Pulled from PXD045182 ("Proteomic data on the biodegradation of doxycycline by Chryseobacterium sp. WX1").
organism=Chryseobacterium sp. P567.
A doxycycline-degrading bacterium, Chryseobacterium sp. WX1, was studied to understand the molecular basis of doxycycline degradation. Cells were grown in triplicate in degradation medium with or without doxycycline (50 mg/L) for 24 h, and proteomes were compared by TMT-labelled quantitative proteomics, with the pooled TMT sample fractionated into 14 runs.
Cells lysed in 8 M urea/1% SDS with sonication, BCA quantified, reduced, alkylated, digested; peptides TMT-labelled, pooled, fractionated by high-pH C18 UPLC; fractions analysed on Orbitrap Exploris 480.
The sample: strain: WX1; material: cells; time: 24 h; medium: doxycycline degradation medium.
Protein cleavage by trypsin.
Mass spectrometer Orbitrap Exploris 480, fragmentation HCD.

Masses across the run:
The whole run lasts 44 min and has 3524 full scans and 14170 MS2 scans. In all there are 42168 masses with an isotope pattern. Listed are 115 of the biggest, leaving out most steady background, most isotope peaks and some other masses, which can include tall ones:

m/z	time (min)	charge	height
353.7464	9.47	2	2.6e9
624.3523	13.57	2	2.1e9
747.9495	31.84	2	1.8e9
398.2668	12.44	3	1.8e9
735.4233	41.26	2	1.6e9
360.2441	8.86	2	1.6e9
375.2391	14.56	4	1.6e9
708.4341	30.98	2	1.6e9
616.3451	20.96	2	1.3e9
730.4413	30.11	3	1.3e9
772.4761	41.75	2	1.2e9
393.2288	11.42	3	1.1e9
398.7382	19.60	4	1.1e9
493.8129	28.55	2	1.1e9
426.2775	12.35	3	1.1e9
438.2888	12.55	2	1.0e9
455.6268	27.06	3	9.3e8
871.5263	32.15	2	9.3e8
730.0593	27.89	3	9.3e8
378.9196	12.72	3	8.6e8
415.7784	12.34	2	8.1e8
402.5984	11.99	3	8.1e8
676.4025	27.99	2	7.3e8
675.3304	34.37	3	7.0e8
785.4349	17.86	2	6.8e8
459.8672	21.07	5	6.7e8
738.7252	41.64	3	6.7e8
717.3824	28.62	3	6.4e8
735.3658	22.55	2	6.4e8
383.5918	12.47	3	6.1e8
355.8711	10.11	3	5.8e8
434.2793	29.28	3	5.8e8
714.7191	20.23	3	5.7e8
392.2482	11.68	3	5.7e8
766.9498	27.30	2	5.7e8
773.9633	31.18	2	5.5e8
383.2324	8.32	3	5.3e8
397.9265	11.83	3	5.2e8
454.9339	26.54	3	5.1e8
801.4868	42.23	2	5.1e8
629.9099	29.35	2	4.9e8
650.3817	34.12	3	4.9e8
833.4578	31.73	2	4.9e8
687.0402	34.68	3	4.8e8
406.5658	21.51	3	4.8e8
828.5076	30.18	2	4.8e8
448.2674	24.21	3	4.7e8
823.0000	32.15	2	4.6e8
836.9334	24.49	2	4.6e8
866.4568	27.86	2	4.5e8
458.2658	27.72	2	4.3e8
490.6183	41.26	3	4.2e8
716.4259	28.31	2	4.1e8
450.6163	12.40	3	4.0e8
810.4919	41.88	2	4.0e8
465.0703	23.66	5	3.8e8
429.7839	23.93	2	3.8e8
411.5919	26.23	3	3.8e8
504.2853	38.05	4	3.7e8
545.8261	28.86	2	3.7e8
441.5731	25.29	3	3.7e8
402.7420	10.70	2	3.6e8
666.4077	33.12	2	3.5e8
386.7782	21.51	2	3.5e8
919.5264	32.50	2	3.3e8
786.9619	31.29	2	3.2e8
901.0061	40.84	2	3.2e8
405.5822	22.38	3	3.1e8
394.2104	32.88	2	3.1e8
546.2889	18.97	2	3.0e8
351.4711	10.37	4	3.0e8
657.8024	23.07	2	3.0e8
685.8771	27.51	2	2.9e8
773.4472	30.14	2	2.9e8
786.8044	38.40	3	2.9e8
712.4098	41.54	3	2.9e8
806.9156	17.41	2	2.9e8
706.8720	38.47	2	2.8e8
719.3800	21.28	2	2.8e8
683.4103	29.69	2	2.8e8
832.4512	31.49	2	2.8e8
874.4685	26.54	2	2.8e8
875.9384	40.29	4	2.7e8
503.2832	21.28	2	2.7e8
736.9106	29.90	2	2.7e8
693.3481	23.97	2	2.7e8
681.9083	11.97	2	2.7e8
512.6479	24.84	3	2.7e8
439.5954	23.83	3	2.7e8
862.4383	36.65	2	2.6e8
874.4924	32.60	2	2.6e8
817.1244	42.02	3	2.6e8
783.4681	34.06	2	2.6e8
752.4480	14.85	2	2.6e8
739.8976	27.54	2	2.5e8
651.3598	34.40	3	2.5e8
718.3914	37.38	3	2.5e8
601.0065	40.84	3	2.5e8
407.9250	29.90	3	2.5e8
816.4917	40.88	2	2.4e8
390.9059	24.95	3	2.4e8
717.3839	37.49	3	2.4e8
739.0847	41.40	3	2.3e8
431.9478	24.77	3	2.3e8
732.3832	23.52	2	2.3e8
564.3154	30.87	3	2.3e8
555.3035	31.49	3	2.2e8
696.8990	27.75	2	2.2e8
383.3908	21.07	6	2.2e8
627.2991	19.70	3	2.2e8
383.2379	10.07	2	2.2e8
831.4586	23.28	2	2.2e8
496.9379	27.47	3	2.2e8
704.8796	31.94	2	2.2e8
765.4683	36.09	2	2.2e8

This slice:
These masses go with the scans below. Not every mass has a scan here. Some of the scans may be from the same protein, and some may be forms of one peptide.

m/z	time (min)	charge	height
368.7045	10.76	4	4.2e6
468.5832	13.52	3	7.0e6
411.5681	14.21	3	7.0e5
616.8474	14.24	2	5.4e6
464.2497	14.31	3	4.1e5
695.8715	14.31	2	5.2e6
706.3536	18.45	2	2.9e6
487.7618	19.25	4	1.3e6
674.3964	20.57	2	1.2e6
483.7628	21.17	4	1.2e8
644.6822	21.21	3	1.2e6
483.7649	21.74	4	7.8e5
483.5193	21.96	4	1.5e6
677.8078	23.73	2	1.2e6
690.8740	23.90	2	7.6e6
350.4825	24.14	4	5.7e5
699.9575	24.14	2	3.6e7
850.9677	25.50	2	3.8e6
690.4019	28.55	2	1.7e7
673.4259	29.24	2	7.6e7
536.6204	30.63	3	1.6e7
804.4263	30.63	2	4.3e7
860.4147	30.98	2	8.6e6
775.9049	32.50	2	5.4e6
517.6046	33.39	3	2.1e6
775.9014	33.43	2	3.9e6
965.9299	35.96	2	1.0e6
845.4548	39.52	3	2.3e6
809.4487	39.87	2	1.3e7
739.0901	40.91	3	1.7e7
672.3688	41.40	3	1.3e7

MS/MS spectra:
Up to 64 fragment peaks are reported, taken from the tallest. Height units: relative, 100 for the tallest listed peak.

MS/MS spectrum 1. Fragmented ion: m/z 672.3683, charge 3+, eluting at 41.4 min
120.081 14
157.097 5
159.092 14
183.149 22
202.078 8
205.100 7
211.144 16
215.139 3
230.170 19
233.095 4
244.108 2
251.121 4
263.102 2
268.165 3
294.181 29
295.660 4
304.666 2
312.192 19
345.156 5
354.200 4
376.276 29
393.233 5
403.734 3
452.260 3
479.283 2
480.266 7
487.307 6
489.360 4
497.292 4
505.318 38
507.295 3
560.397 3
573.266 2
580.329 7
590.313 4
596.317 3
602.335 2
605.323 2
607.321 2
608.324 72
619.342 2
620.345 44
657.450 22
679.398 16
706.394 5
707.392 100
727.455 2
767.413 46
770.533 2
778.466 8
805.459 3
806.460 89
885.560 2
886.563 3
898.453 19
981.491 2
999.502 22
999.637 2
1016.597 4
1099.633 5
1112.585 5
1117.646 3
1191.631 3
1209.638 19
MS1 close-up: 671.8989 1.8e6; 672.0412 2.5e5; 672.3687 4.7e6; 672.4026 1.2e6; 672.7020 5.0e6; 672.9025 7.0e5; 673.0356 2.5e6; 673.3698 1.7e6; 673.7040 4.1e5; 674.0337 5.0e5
Plausible peptides:
1. (tmt)-YSQVVPLTMFDEK(tmt): near certain
From: Fumarate hydratase class I (AOB46_09875, A0A0N0ZW58, Chryseobacterium indologenes)
Assignments: 120.081 imm F, 183.149 int. PL-CO, 205.100 int. TM-CO, 211.144 int. PL, 215.139 int. LT, 230.170 intact tag, 233.095 int. TM, 263.102 int. FD, 294.181 int. PLT-H2O, 312.192 int. PLT, 376.276 y1, 393.233 b1, 480.266 b2, 487.307 y2-H2O, 505.318 y2, 580.329 a3, 590.313 b3-H2O, 596.317 y8-H2O²⁺, 602.335 y3-H2O, 605.323 y8²⁺, 608.324 b3, 620.345 y3, 679.398 a4, 707.392 b4, 767.413 y4, 778.466 a5, 806.460 b5, 898.453 y5, 981.491 y6-H2O, 999.502 y6, 1016.597 b7, 1099.633 b8-H2O, 1112.585 y7, 1117.646 b8, 1191.631 y8-H2O, 1209.638 y8

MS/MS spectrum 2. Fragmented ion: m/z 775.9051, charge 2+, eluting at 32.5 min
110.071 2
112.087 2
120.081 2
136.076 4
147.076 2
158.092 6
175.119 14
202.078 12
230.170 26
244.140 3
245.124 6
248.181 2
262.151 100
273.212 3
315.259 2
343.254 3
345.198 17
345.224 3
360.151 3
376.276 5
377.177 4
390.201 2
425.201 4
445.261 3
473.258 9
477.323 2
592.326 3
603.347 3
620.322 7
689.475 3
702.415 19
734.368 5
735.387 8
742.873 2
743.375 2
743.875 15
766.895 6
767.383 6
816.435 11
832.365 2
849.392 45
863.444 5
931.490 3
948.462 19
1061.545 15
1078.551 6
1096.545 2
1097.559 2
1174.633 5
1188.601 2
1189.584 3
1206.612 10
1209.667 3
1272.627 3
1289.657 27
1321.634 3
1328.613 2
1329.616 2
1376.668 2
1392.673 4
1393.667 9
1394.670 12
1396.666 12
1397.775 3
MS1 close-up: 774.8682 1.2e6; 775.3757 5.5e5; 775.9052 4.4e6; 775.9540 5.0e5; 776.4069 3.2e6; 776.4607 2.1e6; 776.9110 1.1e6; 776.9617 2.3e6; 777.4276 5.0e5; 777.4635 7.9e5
Plausible peptides:
1. (tmt)-DQFNDVLLN(deam)SR: near certain
From: Phosphoglycerate kinase (pgk, A0A411DS32, Chryseobacterium indologenes)
Assignments: 112.087 imm R-NH3, 120.081 imm F, 158.092 y1-NH3, 175.119 y1, 230.170 intact tag, 244.140 y2-H2O, 245.124 y2-NH3, 262.151 y2, 345.198 b1, 360.151 y3-NH3, 377.177 y3, 445.261 a2, 473.258 b2, 592.326 a3, 603.347 y5, 620.322 b3, 702.415 y6, 734.368 b4, 766.895 parent-H2O²⁺, 767.383 parent-NH3²⁺, 832.365 b5-NH3, 849.392 b5, 931.490 y8, 948.462 b6, 1061.545 b7, 1078.551 y9, 1174.633 b8, 1188.601 y10-H2O, 1189.584 y10-NH3, 1206.612 y10, 1272.627 b9-NH3, 1289.657 b9

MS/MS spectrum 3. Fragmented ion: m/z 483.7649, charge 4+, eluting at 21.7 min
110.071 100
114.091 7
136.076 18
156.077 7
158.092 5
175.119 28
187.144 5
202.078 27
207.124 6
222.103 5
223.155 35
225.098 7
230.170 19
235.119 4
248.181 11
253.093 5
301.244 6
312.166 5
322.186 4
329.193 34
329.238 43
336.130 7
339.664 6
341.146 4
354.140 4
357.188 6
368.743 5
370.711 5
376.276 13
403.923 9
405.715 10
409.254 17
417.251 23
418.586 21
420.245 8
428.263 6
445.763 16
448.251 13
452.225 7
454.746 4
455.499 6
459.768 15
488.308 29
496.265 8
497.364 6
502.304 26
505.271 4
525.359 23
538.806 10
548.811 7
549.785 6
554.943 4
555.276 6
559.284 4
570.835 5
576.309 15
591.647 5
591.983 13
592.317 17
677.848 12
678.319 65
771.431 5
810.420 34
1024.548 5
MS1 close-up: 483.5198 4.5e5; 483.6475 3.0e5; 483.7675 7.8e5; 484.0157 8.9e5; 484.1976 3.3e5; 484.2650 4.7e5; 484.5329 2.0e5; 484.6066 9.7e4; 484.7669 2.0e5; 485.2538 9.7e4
Plausible peptides:
1. (tmt)-VPVMN(deam)HTIPHQTTAR: very likely
From: Small ribosomal subunit protein uS5 (rpsE, A0A1Z3W7G6, Chryseobacterium indologenes)
Assignments: 110.071 imm H, 158.092 y1-NH3, 175.119 y1, 230.170 intact tag, 301.244 a1, 329.193 y3-H2O, 329.238 b1, 336.130 int. N(deam)HT-H2O, 354.140 int. N(deam)HT, 357.188 y6²⁺, 405.715 y7²⁺, 448.251 y4, 454.746 b6²⁺, 496.265 b7-H2O²⁺, 497.364 a3, 505.271 b7²⁺, 525.359 b3, 559.284 y5-NH3, 576.309 y5, 771.431 b5, 810.420 y7, 1024.548 y9

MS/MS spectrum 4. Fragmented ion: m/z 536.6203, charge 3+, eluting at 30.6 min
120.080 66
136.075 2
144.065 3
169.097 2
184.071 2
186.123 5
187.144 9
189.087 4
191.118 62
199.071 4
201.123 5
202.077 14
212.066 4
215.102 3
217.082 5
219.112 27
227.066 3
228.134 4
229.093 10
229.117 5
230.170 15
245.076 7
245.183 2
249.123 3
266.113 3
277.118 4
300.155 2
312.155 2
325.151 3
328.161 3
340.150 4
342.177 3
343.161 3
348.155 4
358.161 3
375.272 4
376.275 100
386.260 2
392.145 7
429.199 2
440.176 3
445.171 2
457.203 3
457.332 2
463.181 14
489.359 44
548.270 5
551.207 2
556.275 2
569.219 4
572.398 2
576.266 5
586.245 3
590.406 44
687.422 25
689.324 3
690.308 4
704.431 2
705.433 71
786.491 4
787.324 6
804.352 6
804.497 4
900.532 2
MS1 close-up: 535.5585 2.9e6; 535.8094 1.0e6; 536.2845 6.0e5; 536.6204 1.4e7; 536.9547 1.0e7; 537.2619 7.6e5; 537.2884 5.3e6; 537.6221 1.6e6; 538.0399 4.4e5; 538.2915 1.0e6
Plausible peptides:
1. AFEDLNNVDTLK(tmt): near certain
From: Fructose-bisphosphate aldolase (fbaA, A0A411DRX4, Chryseobacterium indologenes)
Assignments: 120.080 imm F, 189.087 int. DT-CO, 191.118 a2, 199.071 int. DT-H2O, 201.123 int. DL-CO, 215.102 int. VD, 217.082 int. DT, 219.112 b2, 227.066 int. ED-H2O, 228.134 int. LN, 229.093 int. NN, 229.117 int. DL, 230.170 intact tag, 245.076 int. ED, 245.183 y2²⁺, 249.123 int. FE-CO, 277.118 int. FE, 328.161 int. NNV, 340.150 int. EDL-H2O, 342.177 int. LNN, 343.161 int. DLN, 348.155 b3, 358.161 int. EDL, 376.275 y1, 392.145 int. FED, 445.171 b4-H2O, 457.203 int. DLNN, 463.181 b4, 489.359 y2, 548.270 a5, 572.398 y3-H2O, 576.266 b5, 590.406 y3, 687.422 y4-H2O, 690.308 b6, 705.433 y4, 786.491 y5-H2O, 787.324 b7-NH3, 804.352 b7, 804.497 y5, 900.532 y6-H2O

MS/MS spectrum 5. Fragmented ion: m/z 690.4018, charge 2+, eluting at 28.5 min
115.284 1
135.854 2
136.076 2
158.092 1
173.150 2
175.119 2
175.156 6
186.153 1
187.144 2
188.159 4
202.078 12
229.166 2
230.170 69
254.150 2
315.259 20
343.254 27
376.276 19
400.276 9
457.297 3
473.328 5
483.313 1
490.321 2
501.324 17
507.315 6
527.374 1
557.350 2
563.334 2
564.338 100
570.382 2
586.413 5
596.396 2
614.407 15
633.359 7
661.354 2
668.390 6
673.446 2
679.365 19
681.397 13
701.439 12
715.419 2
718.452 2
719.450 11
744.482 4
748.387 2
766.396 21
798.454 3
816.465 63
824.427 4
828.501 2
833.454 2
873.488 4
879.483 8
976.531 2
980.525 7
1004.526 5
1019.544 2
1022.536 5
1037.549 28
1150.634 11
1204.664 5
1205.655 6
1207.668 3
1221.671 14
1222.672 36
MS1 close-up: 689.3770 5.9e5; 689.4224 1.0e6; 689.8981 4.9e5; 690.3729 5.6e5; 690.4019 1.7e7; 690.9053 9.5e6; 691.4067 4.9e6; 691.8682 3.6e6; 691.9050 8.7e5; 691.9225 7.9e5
Plausible peptides:
1. (tmt)-IGTLSN(deam)GMK(tmt): near certain
From: Peptidase M16 (AOB46_20265, A0A0N0IU63, Chryseobacterium indologenes)
Assignments: 230.170 intact tag, 315.259 a1, 343.254 b1, 376.276 y1, 400.276 b2, 473.328 a3, 483.313 b3-H2O, 501.324 b3, 507.315 y2, 564.338 y3, 586.413 a4, 596.396 b4-H2O, 614.407 b4, 661.354 y4-H2O, 673.446 a5, 679.365 y4, 681.397 parent-H2O²⁺, 701.439 b5, 748.387 y5-H2O, 766.396 y5, 798.454 b6-H2O, 816.465 b6, 873.488 b7, 879.483 y6, 976.531 a8, 980.525 y7, 1004.526 b8, 1019.544 y8-H2O, 1037.549 y8

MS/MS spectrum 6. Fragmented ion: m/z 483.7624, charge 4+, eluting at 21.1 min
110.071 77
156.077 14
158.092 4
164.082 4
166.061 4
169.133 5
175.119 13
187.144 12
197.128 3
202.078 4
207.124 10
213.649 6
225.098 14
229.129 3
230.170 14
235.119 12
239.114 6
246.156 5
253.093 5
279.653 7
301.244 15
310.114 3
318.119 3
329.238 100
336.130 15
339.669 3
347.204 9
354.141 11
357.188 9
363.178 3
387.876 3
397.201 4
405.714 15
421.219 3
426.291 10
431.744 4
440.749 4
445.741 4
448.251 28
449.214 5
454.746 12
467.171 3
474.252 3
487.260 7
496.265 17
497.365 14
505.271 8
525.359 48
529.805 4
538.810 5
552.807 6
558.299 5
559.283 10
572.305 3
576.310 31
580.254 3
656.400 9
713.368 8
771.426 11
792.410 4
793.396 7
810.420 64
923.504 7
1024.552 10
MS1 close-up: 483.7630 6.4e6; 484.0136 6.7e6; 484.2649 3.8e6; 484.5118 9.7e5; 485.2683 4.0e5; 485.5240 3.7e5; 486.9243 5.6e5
Same precursor as scan 3. Recurring here: scan 3's b7²⁺, y1, y4, y5, y6²⁺, y7, y7²⁺ and y9.
Plausible peptides:
1. (tmt)-VPVMN(deam)HTIPHQTTAR: near certain
From: Small ribosomal subunit protein uS5 (rpsE, A0A1Z3W7G6, Chryseobacterium indologenes)
Assignments: 110.071 imm H, 158.092 y1-NH3, 169.133 int. PV-CO, 175.119 y1, 197.128 int. PV, 207.124 int. PH-CO, 225.098 int. N(deam)H-CO, 229.129 y2-NH3, 230.170 intact tag, 235.119 int. PH, 239.114 int. HT, 246.156 y2, 253.093 int. N(deam)H, 279.653 y5-H2O²⁺, 301.244 a1, 329.238 b1, 336.130 int. N(deam)HT-H2O, 347.204 y3, 354.141 int. N(deam)HT, 357.188 y6²⁺, 363.178 int. PHQ, 387.876 y10³⁺, 397.201 y7-NH3²⁺, 405.714 y7²⁺, 426.291 b2, 445.741 b6-H2O²⁺, 448.251 y4, 454.746 b6²⁺, 496.265 b7-H2O²⁺, 497.365 a3, 505.271 b7²⁺, 525.359 b3, 552.807 b8-H2O²⁺, 558.299 y5-H2O, 559.283 y5-NH3, 572.305 y10-H2O²⁺, 576.310 y5, 580.254 int. PVMN(deam)H, 656.400 b4, 713.368 y6, 771.426 b5, 792.410 y7-H2O, 793.396 y7-NH3, 810.420 y7, 923.504 y8, 1024.552 y9

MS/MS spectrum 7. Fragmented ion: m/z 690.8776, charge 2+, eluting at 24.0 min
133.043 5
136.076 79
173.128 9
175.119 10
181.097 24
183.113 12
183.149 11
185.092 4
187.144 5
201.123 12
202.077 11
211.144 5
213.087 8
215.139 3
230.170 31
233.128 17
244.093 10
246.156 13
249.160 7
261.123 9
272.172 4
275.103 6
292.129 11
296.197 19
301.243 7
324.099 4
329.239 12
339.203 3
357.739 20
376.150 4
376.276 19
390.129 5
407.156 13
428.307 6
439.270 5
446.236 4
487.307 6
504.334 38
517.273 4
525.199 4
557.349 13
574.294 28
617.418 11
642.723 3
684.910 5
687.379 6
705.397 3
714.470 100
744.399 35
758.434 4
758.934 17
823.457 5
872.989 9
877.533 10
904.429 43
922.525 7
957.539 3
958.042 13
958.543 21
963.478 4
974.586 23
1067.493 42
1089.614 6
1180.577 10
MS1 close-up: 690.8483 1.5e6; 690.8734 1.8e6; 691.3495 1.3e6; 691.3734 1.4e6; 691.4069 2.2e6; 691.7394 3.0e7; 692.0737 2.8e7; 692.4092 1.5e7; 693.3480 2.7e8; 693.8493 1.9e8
Plausible peptides:
1. YQDPYPIQK(tmt): very likely
From: Fumarate hydratase class I (AOB46_09875, A0A0N0ZW58, Chryseobacterium indologenes)
Assignments: 136.076 imm Y, 230.170 intact tag, 275.103 b2-NH3, 292.129 b2, 339.203 int. PIQ, 357.739 y4²⁺, 376.150 int. DPY, 376.276 y1, 390.129 b3-NH3, 407.156 b3, 439.270 y5²⁺, 487.307 y2-NH3, 504.334 y2, 617.418 y3, 714.470 y4, 877.533 y5, 974.586 y6, 1089.614 y7

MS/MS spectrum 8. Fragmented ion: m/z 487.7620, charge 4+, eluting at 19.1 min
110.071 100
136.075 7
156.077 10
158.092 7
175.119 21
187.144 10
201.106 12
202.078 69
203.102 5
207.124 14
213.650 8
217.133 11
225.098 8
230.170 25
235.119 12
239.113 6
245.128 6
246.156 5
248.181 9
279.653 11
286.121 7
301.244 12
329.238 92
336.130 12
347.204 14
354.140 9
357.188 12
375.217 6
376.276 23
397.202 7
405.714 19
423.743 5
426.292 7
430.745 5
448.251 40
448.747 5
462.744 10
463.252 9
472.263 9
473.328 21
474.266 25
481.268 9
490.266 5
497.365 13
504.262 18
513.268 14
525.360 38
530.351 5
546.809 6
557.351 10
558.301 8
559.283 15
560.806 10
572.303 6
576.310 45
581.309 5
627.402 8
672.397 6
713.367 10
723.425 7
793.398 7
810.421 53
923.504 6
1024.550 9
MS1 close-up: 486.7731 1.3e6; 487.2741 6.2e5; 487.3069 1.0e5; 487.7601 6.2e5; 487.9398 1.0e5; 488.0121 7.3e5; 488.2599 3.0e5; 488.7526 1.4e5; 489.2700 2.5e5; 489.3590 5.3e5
Against scan 3, this peptide measures about 15.99 Da heavier. Recurring here: scan 3's b3, y1, y4, y5, y6²⁺, y7, y7²⁺ and y9. Moved by the same mass, divided by the ion's charge: that scan's b6²⁺ to 462.744, b7²⁺ to 513.268.
Plausible peptides:
1. (tmt)-VPVM(ox)N(deam)HTIPHQTTAR: near certain
From: Small ribosomal subunit protein uS5 (rpsE, A0A1Z3W7G6, Chryseobacterium indologenes)
Assignments: 110.071 imm H, 158.092 y1-NH3, 175.119 y1, 203.102 int. TT, 207.124 int. PH-CO, 230.170 intact tag, 235.119 int. PH, 239.113 int. HT, 246.156 y2, 279.653 y5-H2O²⁺, 301.244 a1, 329.238 b1, 336.130 int. N(deam)HT-H2O, 347.204 y3, 354.140 int. N(deam)HT, 357.188 y6²⁺, 397.202 y7-NH3²⁺, 405.714 y7²⁺, 426.292 b2, 448.251 y4, 462.744 b6²⁺, 497.365 a3, 504.262 b7-H2O²⁺, 513.268 b7²⁺, 525.360 b3, 558.301 y5-H2O, 559.283 y5-NH3, 560.806 b8-H2O²⁺, 572.303 y10-H2O²⁺, 576.310 y5, 581.309 y10²⁺, 672.397 b4, 713.367 y6, 723.425 b5-CH4SO, 793.398 y7-NH3, 810.421 y7, 923.504 y8, 1024.550 y9

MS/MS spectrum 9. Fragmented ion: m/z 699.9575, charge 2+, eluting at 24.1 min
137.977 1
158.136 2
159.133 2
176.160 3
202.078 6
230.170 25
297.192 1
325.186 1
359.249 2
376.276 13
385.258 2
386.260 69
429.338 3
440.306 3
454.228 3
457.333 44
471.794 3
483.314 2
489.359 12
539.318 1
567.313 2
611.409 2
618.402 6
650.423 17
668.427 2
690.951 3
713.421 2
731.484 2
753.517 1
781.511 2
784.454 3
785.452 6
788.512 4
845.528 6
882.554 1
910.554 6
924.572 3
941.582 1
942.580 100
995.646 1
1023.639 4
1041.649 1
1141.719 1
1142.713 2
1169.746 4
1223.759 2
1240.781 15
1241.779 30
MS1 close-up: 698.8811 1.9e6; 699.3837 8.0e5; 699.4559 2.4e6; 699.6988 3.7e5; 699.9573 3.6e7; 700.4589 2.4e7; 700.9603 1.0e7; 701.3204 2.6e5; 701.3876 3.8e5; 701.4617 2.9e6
Plausible peptides:
1. VK(tmt)PGGLELK(tmt): near certain
From: Small ribosomal subunit protein uS5 (rpsE, A0A1Z3W7G6, Chryseobacterium indologenes)
Assignments: 230.170 intact tag, 325.186 int. PGGL, 359.249 y1-NH3, 376.276 y1, 429.338 a2, 440.306 b2-NH3, 454.228 int. PGGLE, 457.333 b2, 471.794 y7²⁺, 489.359 y2, 567.313 int. PGGLEL, 611.409 b4, 618.402 y3, 650.423 y8²⁺, 668.427 b5, 690.951 parent-H2O²⁺, 731.484 y4, 753.517 a6, 781.511 b6, 788.512 y5, 845.528 y6, 910.554 b7, 924.572 y7-H2O, 942.580 y7, 995.646 a8, 1023.639 b8

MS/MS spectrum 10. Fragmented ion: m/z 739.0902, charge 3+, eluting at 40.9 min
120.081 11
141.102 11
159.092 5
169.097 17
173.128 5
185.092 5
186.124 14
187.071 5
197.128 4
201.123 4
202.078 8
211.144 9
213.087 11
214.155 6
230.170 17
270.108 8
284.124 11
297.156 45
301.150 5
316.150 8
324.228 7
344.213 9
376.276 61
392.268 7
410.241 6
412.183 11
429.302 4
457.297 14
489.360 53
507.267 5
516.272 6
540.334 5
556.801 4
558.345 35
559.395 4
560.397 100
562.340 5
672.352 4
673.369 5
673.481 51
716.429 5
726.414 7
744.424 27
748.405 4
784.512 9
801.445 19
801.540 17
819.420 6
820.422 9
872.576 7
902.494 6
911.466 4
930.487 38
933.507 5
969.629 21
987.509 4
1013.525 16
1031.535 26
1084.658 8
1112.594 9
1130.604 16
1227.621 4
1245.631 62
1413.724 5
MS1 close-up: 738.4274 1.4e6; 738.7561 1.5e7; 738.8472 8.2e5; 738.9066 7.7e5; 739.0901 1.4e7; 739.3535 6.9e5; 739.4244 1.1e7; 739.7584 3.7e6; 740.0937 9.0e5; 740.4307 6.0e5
Plausible peptides:
1. (tmt)-YGGFYLGSIGGPAAILAK(tmt) isolated at M+2: toss-up
From: Fumarate hydratase class I (AOB46_09875, A0A0N0ZW58, Chryseobacterium indologenes), if the peptide is right
Assignments: 120.081 imm F, 230.170 intact tag, 297.156 int. GPAA, 376.276 y1, 429.302 y2-H2O, 560.397 y3, 673.481 y4, 902.494 a6, 930.487 b6, 969.629 y8, 987.509 b7

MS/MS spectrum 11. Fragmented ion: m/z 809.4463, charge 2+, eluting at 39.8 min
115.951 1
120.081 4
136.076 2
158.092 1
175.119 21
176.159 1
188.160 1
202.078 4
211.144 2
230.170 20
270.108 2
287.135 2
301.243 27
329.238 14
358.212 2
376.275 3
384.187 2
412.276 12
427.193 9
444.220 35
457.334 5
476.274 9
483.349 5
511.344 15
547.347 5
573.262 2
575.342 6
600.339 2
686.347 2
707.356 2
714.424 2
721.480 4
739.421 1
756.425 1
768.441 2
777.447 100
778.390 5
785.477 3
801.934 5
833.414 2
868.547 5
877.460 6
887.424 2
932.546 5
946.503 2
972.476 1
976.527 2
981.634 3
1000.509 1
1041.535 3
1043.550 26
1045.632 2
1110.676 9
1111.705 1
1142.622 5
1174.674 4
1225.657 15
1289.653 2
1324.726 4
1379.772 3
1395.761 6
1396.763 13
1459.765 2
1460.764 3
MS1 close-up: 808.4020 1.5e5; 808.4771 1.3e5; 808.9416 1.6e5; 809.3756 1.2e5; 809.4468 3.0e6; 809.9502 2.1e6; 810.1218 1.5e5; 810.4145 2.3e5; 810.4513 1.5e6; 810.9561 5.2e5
Plausible peptides:
1. (tmt)-VM(ox)VPLFIEPGDR: near certain
From: Elongation factor P (efp, A0A1Z3W3X7, Chryseobacterium indologenes)
Assignments: 120.081 imm F, 158.092 y1-NH3, 175.119 y1, 230.170 intact tag, 270.108 int. PGD, 301.243 a1, 329.238 b1, 358.212 int. PLF, 412.276 b2-CH4SO, 427.193 y4-NH3, 444.220 y4, 476.274 b2, 511.344 b3-CH4SO, 547.347 a3, 573.262 y5, 575.342 b3, 600.339 int. PLFIE, 686.347 y6, 721.480 b5-CH4SO, 777.447 parent-CH4SO²⁺, 785.477 b5, 833.414 y7, 868.547 b6-CH4SO, 932.546 b6, 946.503 y8, 981.634 b7-CH4SO, 1043.550 y9, 1045.632 b7, 1110.676 b8-CH4SO, 1142.622 y10, 1174.674 b8, 1225.657 y11-CH4SO, 1289.653 y11, 1379.772 b11-CH4SO

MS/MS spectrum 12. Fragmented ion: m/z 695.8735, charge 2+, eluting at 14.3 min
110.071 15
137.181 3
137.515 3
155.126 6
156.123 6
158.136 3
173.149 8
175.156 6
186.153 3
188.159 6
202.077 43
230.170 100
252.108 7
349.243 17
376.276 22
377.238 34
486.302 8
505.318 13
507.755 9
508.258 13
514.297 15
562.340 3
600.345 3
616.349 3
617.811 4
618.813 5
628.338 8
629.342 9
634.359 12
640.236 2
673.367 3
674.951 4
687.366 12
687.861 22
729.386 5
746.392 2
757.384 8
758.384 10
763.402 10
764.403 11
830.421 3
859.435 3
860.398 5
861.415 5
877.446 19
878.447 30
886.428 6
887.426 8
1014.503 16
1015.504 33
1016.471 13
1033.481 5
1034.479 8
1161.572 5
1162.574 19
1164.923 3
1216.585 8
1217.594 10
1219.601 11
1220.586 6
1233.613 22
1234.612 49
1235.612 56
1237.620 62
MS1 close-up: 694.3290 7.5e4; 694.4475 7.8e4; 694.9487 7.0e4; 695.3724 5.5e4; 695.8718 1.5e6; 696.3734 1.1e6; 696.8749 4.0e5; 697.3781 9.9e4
Plausible peptides:
1. (tmt)-FHNEEEK(tmt): near certain
From: Phosphoglycerate kinase (pgk, A0A411DS32, Chryseobacterium indologenes)
Assignments: 110.071 imm H, 230.170 intact tag, 349.243 a1, 376.276 y1, 377.238 b1, 486.302 a2, 505.318 y2, 507.755 y6²⁺, 514.297 b2, 600.345 a3, 616.349 y3-H2O, 628.338 b3, 634.359 y3, 729.386 a4, 757.384 b4, 763.402 y4, 859.435 y5-H2O, 877.446 y5, 886.428 b5, 1014.503 y6

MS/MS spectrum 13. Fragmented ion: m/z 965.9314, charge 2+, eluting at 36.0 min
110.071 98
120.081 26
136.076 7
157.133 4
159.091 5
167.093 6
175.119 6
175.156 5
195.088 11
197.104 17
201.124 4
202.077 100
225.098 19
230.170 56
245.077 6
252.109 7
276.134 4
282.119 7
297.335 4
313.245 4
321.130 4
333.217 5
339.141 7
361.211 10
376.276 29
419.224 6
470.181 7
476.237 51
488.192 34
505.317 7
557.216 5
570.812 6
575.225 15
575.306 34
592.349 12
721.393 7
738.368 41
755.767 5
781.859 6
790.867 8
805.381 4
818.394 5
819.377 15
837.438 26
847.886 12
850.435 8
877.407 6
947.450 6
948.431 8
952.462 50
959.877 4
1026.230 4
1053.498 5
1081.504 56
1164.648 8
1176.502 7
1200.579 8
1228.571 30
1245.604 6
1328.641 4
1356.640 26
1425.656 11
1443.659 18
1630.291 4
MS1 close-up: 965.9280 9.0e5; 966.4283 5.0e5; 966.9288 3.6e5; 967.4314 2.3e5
Plausible peptides:
1. (tmt)-MDVYVDEFQSHGGSM: near certain
From: Fumarate hydratase class I (AOB46_09875, A0A0N0ZW58, Chryseobacterium indologenes)
Assignments: 110.071 imm H, 120.081 imm F, 136.076 imm Y, 167.093 int. HG-CO, 195.088 int. HG, 197.104 int. SH-CO, 225.098 int. SH, 230.170 intact tag, 245.077 int. DE, 252.109 int. HGG, 276.134 int. FQ, 282.119 int. SHG, 333.217 a1, 339.141 int. SHGG, 361.211 b1, 470.181 y5-H2O, 476.237 b2, 488.192 y5, 557.216 y6-H2O, 575.225 y6, 575.306 b3, 738.368 b4, 781.859 b11-H2O²⁺, 790.867 b11²⁺, 819.377 b12²⁺, 837.438 b5, 847.886 b13²⁺, 952.462 b6, 1081.504 b7, 1200.579 a8, 1228.571 b8, 1328.641 a9, 1356.640 b9, 1425.656 b10-H2O, 1443.659 b10

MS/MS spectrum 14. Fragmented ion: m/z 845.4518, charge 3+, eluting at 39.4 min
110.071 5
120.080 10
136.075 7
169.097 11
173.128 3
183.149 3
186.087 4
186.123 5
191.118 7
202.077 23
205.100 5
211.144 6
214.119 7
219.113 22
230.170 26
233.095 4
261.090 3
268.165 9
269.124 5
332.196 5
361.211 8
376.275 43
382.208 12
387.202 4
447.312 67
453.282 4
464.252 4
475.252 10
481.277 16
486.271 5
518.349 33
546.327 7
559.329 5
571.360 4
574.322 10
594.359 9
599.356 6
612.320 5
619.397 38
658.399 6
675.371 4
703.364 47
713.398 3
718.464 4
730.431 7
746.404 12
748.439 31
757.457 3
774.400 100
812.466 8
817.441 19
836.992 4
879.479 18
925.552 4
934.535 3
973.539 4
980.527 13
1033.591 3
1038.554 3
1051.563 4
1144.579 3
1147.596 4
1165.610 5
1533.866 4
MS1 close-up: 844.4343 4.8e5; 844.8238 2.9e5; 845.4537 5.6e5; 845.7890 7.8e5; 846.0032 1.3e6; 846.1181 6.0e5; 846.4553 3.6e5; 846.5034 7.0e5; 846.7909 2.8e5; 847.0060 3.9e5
Plausible peptides:
1. FALPAVNVIGSSNVNATMETAAK(tmt): near certain
From: Fructose-bisphosphate aldolase (fbaA, A0A411DRX4, Chryseobacterium indologenes)
Assignments: 120.080 imm F, 169.097 int. PA, 183.149 int. LP-CO, 186.087 int. NA, 186.123 int. VN-CO, 191.118 a2, 205.100 int. TM-CO, 211.144 int. LP, 214.119 int. VN, 219.113 b2, 230.170 intact tag, 233.095 int. TM, 261.090 int. ME, 268.165 int. PAV, 332.196 b3, 376.275 y1, 382.208 int. PAVN, 447.312 y2, 481.277 int. PAVNV, 518.349 y3, 571.360 a6, 594.359 int. PAVNVI, 599.356 b6, 619.397 y4, 713.398 b7, 730.431 y5-H2O, 748.439 y5, 812.466 b8, 879.479 y6, 925.552 b9, 980.527 y7, 1051.563 y8, 1147.596 y9-H2O, 1165.610 y9

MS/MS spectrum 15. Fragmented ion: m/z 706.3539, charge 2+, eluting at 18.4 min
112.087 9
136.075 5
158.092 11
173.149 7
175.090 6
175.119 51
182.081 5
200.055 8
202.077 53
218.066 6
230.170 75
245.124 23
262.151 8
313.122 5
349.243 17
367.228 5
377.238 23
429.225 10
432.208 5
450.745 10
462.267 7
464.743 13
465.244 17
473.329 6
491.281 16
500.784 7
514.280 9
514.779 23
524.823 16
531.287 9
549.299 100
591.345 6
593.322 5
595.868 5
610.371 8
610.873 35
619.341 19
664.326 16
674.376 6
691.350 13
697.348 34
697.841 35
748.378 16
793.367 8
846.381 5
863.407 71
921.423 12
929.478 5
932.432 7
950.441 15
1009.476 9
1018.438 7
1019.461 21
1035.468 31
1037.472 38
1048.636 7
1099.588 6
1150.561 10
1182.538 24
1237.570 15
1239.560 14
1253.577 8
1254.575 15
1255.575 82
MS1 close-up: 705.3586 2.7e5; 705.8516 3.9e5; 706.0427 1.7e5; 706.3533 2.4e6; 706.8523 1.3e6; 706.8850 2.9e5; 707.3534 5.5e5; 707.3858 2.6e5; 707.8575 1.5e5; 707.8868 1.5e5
Plausible peptides:
1. (tmt)-FNQEDSSISR: near certain
From: histidine kinase (EU348_21805, A0A411DTF1, Chryseobacterium indologenes)
Assignments: 112.087 imm R-NH3, 158.092 y1-NH3, 175.119 y1, 230.170 intact tag, 245.124 y2-NH3, 262.151 y2, 349.243 a1, 377.238 b1, 462.267 y4, 491.281 b2, 531.287 y5-H2O, 549.299 y5, 591.345 a3, 619.341 b3, 664.326 y6, 697.348 parent-H2O²⁺, 697.841 parent-NH3²⁺, 748.378 b4, 793.367 y7, 846.381 b5-NH3, 863.407 b5, 921.423 y8, 932.432 b6-H2O, 950.441 b6, 1009.476 a7, 1018.438 y9-NH3, 1019.461 b7-H2O, 1035.468 y9, 1037.472 b7, 1150.561 b8

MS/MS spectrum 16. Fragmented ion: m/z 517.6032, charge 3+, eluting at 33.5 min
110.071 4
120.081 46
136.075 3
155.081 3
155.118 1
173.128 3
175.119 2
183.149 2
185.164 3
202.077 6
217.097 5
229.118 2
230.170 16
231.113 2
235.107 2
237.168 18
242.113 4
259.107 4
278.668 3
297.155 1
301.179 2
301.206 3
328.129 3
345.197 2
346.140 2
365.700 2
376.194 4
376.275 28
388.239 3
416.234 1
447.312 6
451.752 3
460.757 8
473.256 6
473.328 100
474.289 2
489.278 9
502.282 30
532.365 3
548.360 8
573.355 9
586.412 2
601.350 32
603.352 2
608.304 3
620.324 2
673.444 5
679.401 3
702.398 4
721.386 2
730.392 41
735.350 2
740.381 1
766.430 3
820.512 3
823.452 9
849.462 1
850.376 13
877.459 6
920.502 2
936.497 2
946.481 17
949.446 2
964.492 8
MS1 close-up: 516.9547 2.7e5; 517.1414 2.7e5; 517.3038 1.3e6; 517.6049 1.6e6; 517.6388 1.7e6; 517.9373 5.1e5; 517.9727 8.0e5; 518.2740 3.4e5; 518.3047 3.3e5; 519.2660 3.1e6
Same neutral mass as scan 2, in a different charge state. A modification may sit on another residue here, which would move the fragments between the two sites. The peaks in common include scan 2's b1, b2, b3 and y1.
Plausible peptides:
1. (tmt)-DQFN(deam)DVLLNSR: very likely
From: Phosphoglycerate kinase (pgk, A0A411DS32, Chryseobacterium indologenes)
Assignments: 120.081 imm F, 175.119 y1, 230.170 intact tag, 345.197 b1, 376.194 y3, 473.256 b2, 489.278 y4, 620.324 b3, 735.350 b4, 850.376 b5, 949.446 b6

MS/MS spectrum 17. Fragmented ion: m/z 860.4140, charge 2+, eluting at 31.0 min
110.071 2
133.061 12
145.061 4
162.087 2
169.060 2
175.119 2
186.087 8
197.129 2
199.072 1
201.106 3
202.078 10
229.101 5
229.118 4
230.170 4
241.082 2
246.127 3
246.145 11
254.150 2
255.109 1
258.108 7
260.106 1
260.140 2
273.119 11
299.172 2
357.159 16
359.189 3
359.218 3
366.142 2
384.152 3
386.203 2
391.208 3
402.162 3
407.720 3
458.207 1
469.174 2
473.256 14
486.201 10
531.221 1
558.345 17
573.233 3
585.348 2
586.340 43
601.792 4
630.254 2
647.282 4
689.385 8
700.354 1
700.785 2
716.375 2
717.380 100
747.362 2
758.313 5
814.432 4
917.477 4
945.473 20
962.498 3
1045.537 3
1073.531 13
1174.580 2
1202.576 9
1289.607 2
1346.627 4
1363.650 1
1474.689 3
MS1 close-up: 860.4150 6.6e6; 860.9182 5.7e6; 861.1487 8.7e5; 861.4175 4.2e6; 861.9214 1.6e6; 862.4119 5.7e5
Plausible peptides:
1. (tmt)-ENIMPMQESGQLN: near certain
From: MBL fold metallo-hydrolase (EU348_02130, A0A411DI21, Chryseobacterium indologenes)
Assignments: 133.061 y1, 145.061 int. SG, 186.087 int. GQ, 201.106 int. MP-CO, 229.101 int. MP, 229.118 y2-NH3, 230.170 intact tag, 246.145 y2, 255.109 int. SGQ-H2O, 258.108 int. QE, 260.106 int. MQ, 273.119 int. SGQ, 299.172 int. GQL, 357.159 int. PMQ, 386.203 int. SGQL, 402.162 int. QESG, 473.256 b2, 486.201 int. PMQE, 558.345 a3, 573.233 int. PMQES, 586.340 b3, 630.254 int. PMQESG, 689.385 a4, 700.354 b4-NH3, 717.380 b4, 814.432 b5, 917.477 a6, 945.473 b6, 1045.537 a7, 1073.531 b7, 1174.580 a8, 1202.576 b8, 1289.607 b9, 1346.627 b10, 1474.689 b11

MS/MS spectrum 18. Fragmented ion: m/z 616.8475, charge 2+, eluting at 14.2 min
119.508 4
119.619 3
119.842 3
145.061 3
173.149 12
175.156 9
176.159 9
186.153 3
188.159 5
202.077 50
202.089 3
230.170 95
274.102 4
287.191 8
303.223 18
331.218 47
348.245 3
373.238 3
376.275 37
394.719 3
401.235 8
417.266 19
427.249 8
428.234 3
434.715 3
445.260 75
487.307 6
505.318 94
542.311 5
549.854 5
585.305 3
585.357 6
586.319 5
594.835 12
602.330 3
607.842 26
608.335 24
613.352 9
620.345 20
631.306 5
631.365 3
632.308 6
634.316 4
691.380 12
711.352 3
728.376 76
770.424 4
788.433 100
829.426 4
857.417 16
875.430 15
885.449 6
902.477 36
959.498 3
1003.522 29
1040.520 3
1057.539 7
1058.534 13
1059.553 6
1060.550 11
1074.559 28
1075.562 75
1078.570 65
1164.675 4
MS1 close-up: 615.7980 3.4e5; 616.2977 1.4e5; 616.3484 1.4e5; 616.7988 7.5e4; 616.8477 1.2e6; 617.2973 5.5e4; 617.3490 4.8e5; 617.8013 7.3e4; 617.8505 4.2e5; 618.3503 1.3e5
Plausible peptides:
1. (tmt)-TNPADEK(tmt): near certain
From: MBL fold metallo-hydrolase (EU348_02130, A0A411DI21, Chryseobacterium indologenes)
Assignments: 230.170 intact tag, 303.223 a1, 331.218 b1, 376.275 y1, 394.719 y5²⁺, 417.266 a2, 427.249 b2-H2O, 428.234 b2-NH3, 445.260 b2, 487.307 y2-H2O, 505.318 y2, 542.311 b3, 585.357 a4, 602.330 y3-H2O, 607.842 parent-H2O²⁺, 608.335 parent-NH3²⁺, 613.352 b4, 620.345 y3, 691.380 y4, 711.352 b5-NH3, 728.376 b5, 770.424 y5-H2O, 788.433 y5, 829.426 a6, 857.417 b6, 885.449 y6-NH3, 902.477 y6

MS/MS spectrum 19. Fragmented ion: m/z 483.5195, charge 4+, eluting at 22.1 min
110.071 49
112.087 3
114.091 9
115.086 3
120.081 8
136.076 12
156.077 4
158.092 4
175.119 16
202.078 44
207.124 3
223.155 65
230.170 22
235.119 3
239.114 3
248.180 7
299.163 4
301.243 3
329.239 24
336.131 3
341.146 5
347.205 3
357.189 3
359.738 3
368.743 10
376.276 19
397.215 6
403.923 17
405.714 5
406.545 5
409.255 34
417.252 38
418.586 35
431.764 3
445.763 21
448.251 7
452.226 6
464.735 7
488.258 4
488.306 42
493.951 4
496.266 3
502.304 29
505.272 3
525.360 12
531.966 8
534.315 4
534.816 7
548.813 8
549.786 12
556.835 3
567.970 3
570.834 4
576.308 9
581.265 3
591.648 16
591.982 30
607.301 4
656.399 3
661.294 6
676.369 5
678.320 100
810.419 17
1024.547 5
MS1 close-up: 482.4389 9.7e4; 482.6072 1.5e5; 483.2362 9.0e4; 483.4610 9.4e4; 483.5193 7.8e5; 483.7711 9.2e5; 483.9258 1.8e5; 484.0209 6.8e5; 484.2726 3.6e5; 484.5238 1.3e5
Compared with scan 6, this peptide measures about 0.97 Da lighter. Shared peaks include scan 6's y1, y3, y4, y5, y6²⁺, y7, y7²⁺ and y9.
Plausible peptides:
1. (tmt)-VPVMNHTIPHQTTAR: near certain
From: Small ribosomal subunit protein uS5 (rpsE, A0A1Z3W7G6, Chryseobacterium indologenes)
Assignments: 110.071 imm H, 112.087 imm R-NH3, 158.092 y1-NH3, 175.119 y1, 230.170 intact tag, 301.243 a1, 329.239 b1, 347.205 y3, 357.189 y6²⁺, 405.714 y7²⁺, 448.251 y4, 496.266 b7-NH3²⁺, 525.360 b3, 576.308 y5, 656.399 b4, 810.419 y7, 1024.547 y9

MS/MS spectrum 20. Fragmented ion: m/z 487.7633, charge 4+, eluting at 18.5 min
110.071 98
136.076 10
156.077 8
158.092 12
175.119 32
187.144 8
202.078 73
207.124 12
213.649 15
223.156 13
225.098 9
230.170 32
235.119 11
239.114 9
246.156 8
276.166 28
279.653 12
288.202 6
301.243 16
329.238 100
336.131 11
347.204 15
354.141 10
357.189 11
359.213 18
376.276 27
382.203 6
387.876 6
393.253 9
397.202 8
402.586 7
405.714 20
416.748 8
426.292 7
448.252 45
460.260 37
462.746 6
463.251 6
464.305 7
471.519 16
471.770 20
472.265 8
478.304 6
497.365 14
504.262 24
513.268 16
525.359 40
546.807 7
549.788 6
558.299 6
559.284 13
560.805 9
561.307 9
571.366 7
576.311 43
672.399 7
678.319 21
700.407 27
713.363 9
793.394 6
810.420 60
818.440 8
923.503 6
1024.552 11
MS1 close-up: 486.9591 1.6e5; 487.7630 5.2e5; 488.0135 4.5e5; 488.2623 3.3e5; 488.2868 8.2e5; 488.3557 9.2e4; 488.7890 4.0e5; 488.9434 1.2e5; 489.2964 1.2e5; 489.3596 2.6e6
Same precursor as scan 8. Recurring here: scan 8's y4, y5, y6, y6²⁺, y7, y7²⁺, y8 and y9.
Plausible peptides:
1. (tmt)-VPVM(ox)N(deam)HTIPHQTTAR: very likely
From: Small ribosomal subunit protein uS5 (rpsE, A0A1Z3W7G6, Chryseobacterium indologenes)
Assignments: 110.071 imm H, 158.092 y1-NH3, 175.119 y1, 207.124 int. PH-CO, 230.170 intact tag, 235.119 int. PH, 239.114 int. HT, 246.156 y2, 279.653 y5-H2O²⁺, 301.243 a1, 329.238 b1, 336.131 int. N(deam)HT-H2O, 347.204 y3, 354.141 int. N(deam)HT, 357.189 y6²⁺, 387.876 y10³⁺, 397.202 y7-NH3²⁺, 405.714 y7²⁺, 426.292 b2, 448.252 y4, 462.746 b6²⁺, 463.251 b6²⁺+i, 497.365 a3, 504.262 b7-H2O²⁺, 513.268 b7²⁺, 525.359 b3, 558.299 y5-H2O, 559.284 y5-NH3, 560.805 b8-H2O²⁺, 561.307 b8-H2O²⁺+i, 576.311 y5, 672.399 b4, 713.363 y6, 793.394 y7-NH3, 810.420 y7, 923.503 y8, 1024.552 y9

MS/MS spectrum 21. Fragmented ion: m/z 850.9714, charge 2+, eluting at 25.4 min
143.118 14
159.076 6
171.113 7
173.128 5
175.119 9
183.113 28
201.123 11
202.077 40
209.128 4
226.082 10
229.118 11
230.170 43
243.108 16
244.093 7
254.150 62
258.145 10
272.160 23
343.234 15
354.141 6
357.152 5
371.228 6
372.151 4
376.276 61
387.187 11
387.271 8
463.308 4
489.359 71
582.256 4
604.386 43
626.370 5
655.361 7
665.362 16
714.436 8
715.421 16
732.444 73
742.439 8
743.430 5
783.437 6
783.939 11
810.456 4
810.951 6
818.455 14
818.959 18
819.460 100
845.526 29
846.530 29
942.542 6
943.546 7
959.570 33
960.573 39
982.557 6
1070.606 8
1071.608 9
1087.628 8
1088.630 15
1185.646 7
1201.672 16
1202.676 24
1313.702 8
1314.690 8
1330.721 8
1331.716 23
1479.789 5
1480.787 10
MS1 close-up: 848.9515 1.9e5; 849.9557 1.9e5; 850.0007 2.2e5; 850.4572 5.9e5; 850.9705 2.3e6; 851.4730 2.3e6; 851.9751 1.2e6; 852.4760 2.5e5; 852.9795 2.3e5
Plausible peptides:
1. ISAVENQNIQDLK(tmt): near certain
From: tRNA modification GTPase MnmE (mnmE, A0A411DKM1, Chryseobacterium indologenes)
Assignments: 143.118 int. AV-CO, 159.076 int. SA, 171.113 int. AV, 173.128 a2, 183.113 b2-H2O, 201.123 b2, 226.082 int. EN-H2O, 229.118 int. VE, 230.170 intact tag, 243.108 int. NQ, 244.093 int. EN, 254.150 b3-H2O, 258.145 int. SAV, 272.160 b3, 343.234 a4, 354.141 int. ENQ-H2O, 357.152 int. NQN, 371.228 b4, 372.151 int. ENQ, 376.276 y1, 387.187 int. SAVE, 489.359 y2, 604.386 y3, 714.436 y4-H2O, 715.421 y4-NH3, 732.444 y4, 845.526 y5, 846.530 y5+i, 942.542 y6-NH3, 959.570 y6, 960.573 y6+i, 1070.606 y7-NH3, 1071.608 y7-NH3+i, 1087.628 y7, 1201.672 y8, 1330.721 y9

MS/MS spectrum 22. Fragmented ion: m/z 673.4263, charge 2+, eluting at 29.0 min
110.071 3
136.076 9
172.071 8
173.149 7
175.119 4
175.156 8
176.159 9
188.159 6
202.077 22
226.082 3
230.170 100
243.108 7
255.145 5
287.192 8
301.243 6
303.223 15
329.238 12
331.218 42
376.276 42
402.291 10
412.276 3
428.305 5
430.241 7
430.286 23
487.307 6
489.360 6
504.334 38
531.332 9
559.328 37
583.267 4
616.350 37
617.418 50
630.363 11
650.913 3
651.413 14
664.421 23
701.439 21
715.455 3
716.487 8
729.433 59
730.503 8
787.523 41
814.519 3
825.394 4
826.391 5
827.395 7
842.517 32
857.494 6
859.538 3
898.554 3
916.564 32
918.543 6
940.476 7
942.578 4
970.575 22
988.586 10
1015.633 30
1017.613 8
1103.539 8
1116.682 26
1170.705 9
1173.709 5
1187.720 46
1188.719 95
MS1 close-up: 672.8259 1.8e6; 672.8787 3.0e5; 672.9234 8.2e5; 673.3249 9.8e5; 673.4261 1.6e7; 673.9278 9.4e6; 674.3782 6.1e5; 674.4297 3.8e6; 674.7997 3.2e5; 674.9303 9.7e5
Plausible peptides:
1. (tmt)-VVSDVQLK(tmt): likely
2. (tmt)-VTADLGIAK(tmt): long shot
From: Efflux RND transporter periplasmic adaptor subunit (EU348_06045, A0A411DK79, Chryseobacterium indologenes), if the peptide is right
Assignments for the leading candidate: 230.170 intact tag, 301.243 a1, 329.238 b1, 376.276 y1, 428.305 b2, 489.360 y2, 617.418 y3, 630.363 b4, 664.421 parent-H2O²⁺, 701.439 a5, 716.487 y4, 729.433 b5, 857.494 b6, 918.543 y6, 942.578 a7, 970.575 b7, 1017.613 y7

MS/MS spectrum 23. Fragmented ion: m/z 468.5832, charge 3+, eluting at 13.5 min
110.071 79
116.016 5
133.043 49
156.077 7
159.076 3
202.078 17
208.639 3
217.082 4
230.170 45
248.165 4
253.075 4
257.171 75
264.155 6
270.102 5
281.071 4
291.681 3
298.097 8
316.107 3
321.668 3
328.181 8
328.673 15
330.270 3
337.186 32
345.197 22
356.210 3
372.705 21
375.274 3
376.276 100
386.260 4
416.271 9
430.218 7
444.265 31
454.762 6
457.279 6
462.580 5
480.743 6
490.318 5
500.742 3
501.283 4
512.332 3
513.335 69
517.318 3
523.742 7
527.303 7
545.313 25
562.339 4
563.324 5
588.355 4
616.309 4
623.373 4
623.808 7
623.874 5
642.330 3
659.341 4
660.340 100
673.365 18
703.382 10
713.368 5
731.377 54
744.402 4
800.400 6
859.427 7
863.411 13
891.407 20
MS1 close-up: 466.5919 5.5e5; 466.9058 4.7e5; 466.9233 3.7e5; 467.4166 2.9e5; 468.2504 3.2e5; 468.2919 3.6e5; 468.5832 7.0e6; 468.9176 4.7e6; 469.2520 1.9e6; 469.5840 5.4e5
Plausible peptides:
1. (tmt)-DVTDAC(cam)HK(tmt): near certain
From: a variant or close relative of Fumarate hydratase class I (AOB46_09875, A0A0N0ZW58, Chryseobacterium indologenes)
Assignments: 110.071 imm H, 133.043 imm C(cam), 217.082 int. TD, 230.170 intact tag, 257.171 y2²⁺, 270.102 int. C(cam)H-CO, 298.097 int. C(cam)H, 328.673 y3-NH3²⁺, 337.186 y3²⁺, 345.197 b1, 372.705 y4²⁺, 376.276 y1, 416.271 a2, 430.218 y5²⁺, 444.265 b2, 462.580 parent-H2O³⁺, 480.743 y6²⁺, 513.335 y2, 517.318 a3, 527.303 b3-H2O, 545.313 b3, 642.330 b4-H2O, 660.340 b4, 673.365 y3, 703.382 a5, 713.368 b5-H2O, 731.377 b5, 744.402 y4, 859.427 y5, 863.411 a6, 891.407 b6

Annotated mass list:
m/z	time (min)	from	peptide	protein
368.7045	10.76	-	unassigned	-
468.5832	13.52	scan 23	(tmt)-DVTDAC(cam)HK(tmt)	a variant or close relative of Fumarate hydratase class I (A0A0N0ZW58)
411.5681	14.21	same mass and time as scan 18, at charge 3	(tmt)-TNPADEK(tmt)	MBL fold metallo-hydrolase (A0A411DI21)
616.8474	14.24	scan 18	(tmt)-TNPADEK(tmt)	MBL fold metallo-hydrolase (A0A411DI21)
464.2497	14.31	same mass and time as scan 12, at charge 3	(tmt)-FHNEEEK(tmt)	pgk
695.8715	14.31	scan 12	(tmt)-FHNEEEK(tmt)	pgk
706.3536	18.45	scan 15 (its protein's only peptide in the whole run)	(tmt)-FNQEDSSISR	histidine kinase (A0A411DTF1) (rests on one peptide)
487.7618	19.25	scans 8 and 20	(tmt)-VPVM(ox)N(deam)HTIPHQTTAR	rpsE
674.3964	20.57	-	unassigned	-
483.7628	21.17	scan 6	(tmt)-VPVMN(deam)HTIPHQTTAR	rpsE
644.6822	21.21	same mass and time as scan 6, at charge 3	(tmt)-VPVMN(deam)HTIPHQTTAR	rpsE
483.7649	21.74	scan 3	(tmt)-VPVMN(deam)HTIPHQTTAR	rpsE
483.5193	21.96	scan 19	(tmt)-VPVMNHTIPHQTTAR	rpsE
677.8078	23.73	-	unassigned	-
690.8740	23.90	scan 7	YQDPYPIQK(tmt)	Fumarate hydratase class I (A0A0N0ZW58)
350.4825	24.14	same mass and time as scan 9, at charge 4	VK(tmt)PGGLELK(tmt)	rpsE
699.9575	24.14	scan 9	VK(tmt)PGGLELK(tmt)	rpsE
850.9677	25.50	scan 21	ISAVENQNIQDLK(tmt)	mnmE
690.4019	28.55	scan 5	(tmt)-IGTLSN(deam)GMK(tmt)	Peptidase M16 (A0A0N0IU63)
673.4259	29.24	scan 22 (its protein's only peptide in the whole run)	(tmt)-VVSDVQLK(tmt) (uncertain)	Efflux RND transporter periplasmic adaptor subunit (A0A411DK79), if the peptide is right (rests on one peptide)
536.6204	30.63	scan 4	AFEDLNNVDTLK(tmt)	fbaA
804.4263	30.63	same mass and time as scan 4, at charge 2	AFEDLNNVDTLK(tmt)	fbaA
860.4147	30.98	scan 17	(tmt)-ENIMPMQESGQLN	MBL fold metallo-hydrolase (A0A411DI21)
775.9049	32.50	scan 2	(tmt)-DQFNDVLLN(deam)SR	pgk
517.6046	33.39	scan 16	(tmt)-DQFN(deam)DVLLNSR	pgk
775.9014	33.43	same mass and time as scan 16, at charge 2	(tmt)-DQFN(deam)DVLLNSR	pgk
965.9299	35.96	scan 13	(tmt)-MDVYVDEFQSHGGSM	Fumarate hydratase class I (A0A0N0ZW58)
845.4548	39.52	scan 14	FALPAVNVIGSSNVNATMETAAK(tmt)	fbaA
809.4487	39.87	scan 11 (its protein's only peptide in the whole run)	(tmt)-VM(ox)VPLFIEPGDR	efp (rests on one peptide)
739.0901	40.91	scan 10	(tmt)-YGGFYLGSIGGPAAILAK(tmt) isolated at M+2 (uncertain)	Fumarate hydratase class I (A0A0N0ZW58), if the peptide is right
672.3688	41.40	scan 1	(tmt)-YSQVVPLTMFDEK(tmt)	Fumarate hydratase class I (A0A0N0ZW58)

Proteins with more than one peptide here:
- Scans 1, 7, 13 and 23: 4 peptides of Fumarate hydratase class I (AOB46_09875, A0A0N0ZW58, Chryseobacterium indologenes) or of its close relatives. Scan 10 may belong here too.
- Scans 2, 12 and 16: 2 peptides of Phosphoglycerate kinase (pgk, A0A411DS32, Chryseobacterium indologenes). These scans cover residues 118-124 and 302-312 of its 396 residues.
- Scans 3, 6, 8, 9, 19 and 20: 2 peptides of Small ribosomal subunit protein uS5 (rpsE, A0A1Z3W7G6, Chryseobacterium indologenes). These scans cover residues 10-18 and 80-94 of its 173 residues.
- Scans 4 and 14: 2 peptides of Fructose-bisphosphate aldolase (fbaA, A0A411DRX4, Chryseobacterium indologenes). These scans cover residues 27-49 and 345-356 of its 356 residues.
- Scans 17 and 18: 2 peptides of MBL fold metallo-hydrolase (EU348_02130, A0A411DI21, Chryseobacterium indologenes). These scans cover residues 30-36 and 154-166 of its 288 residues.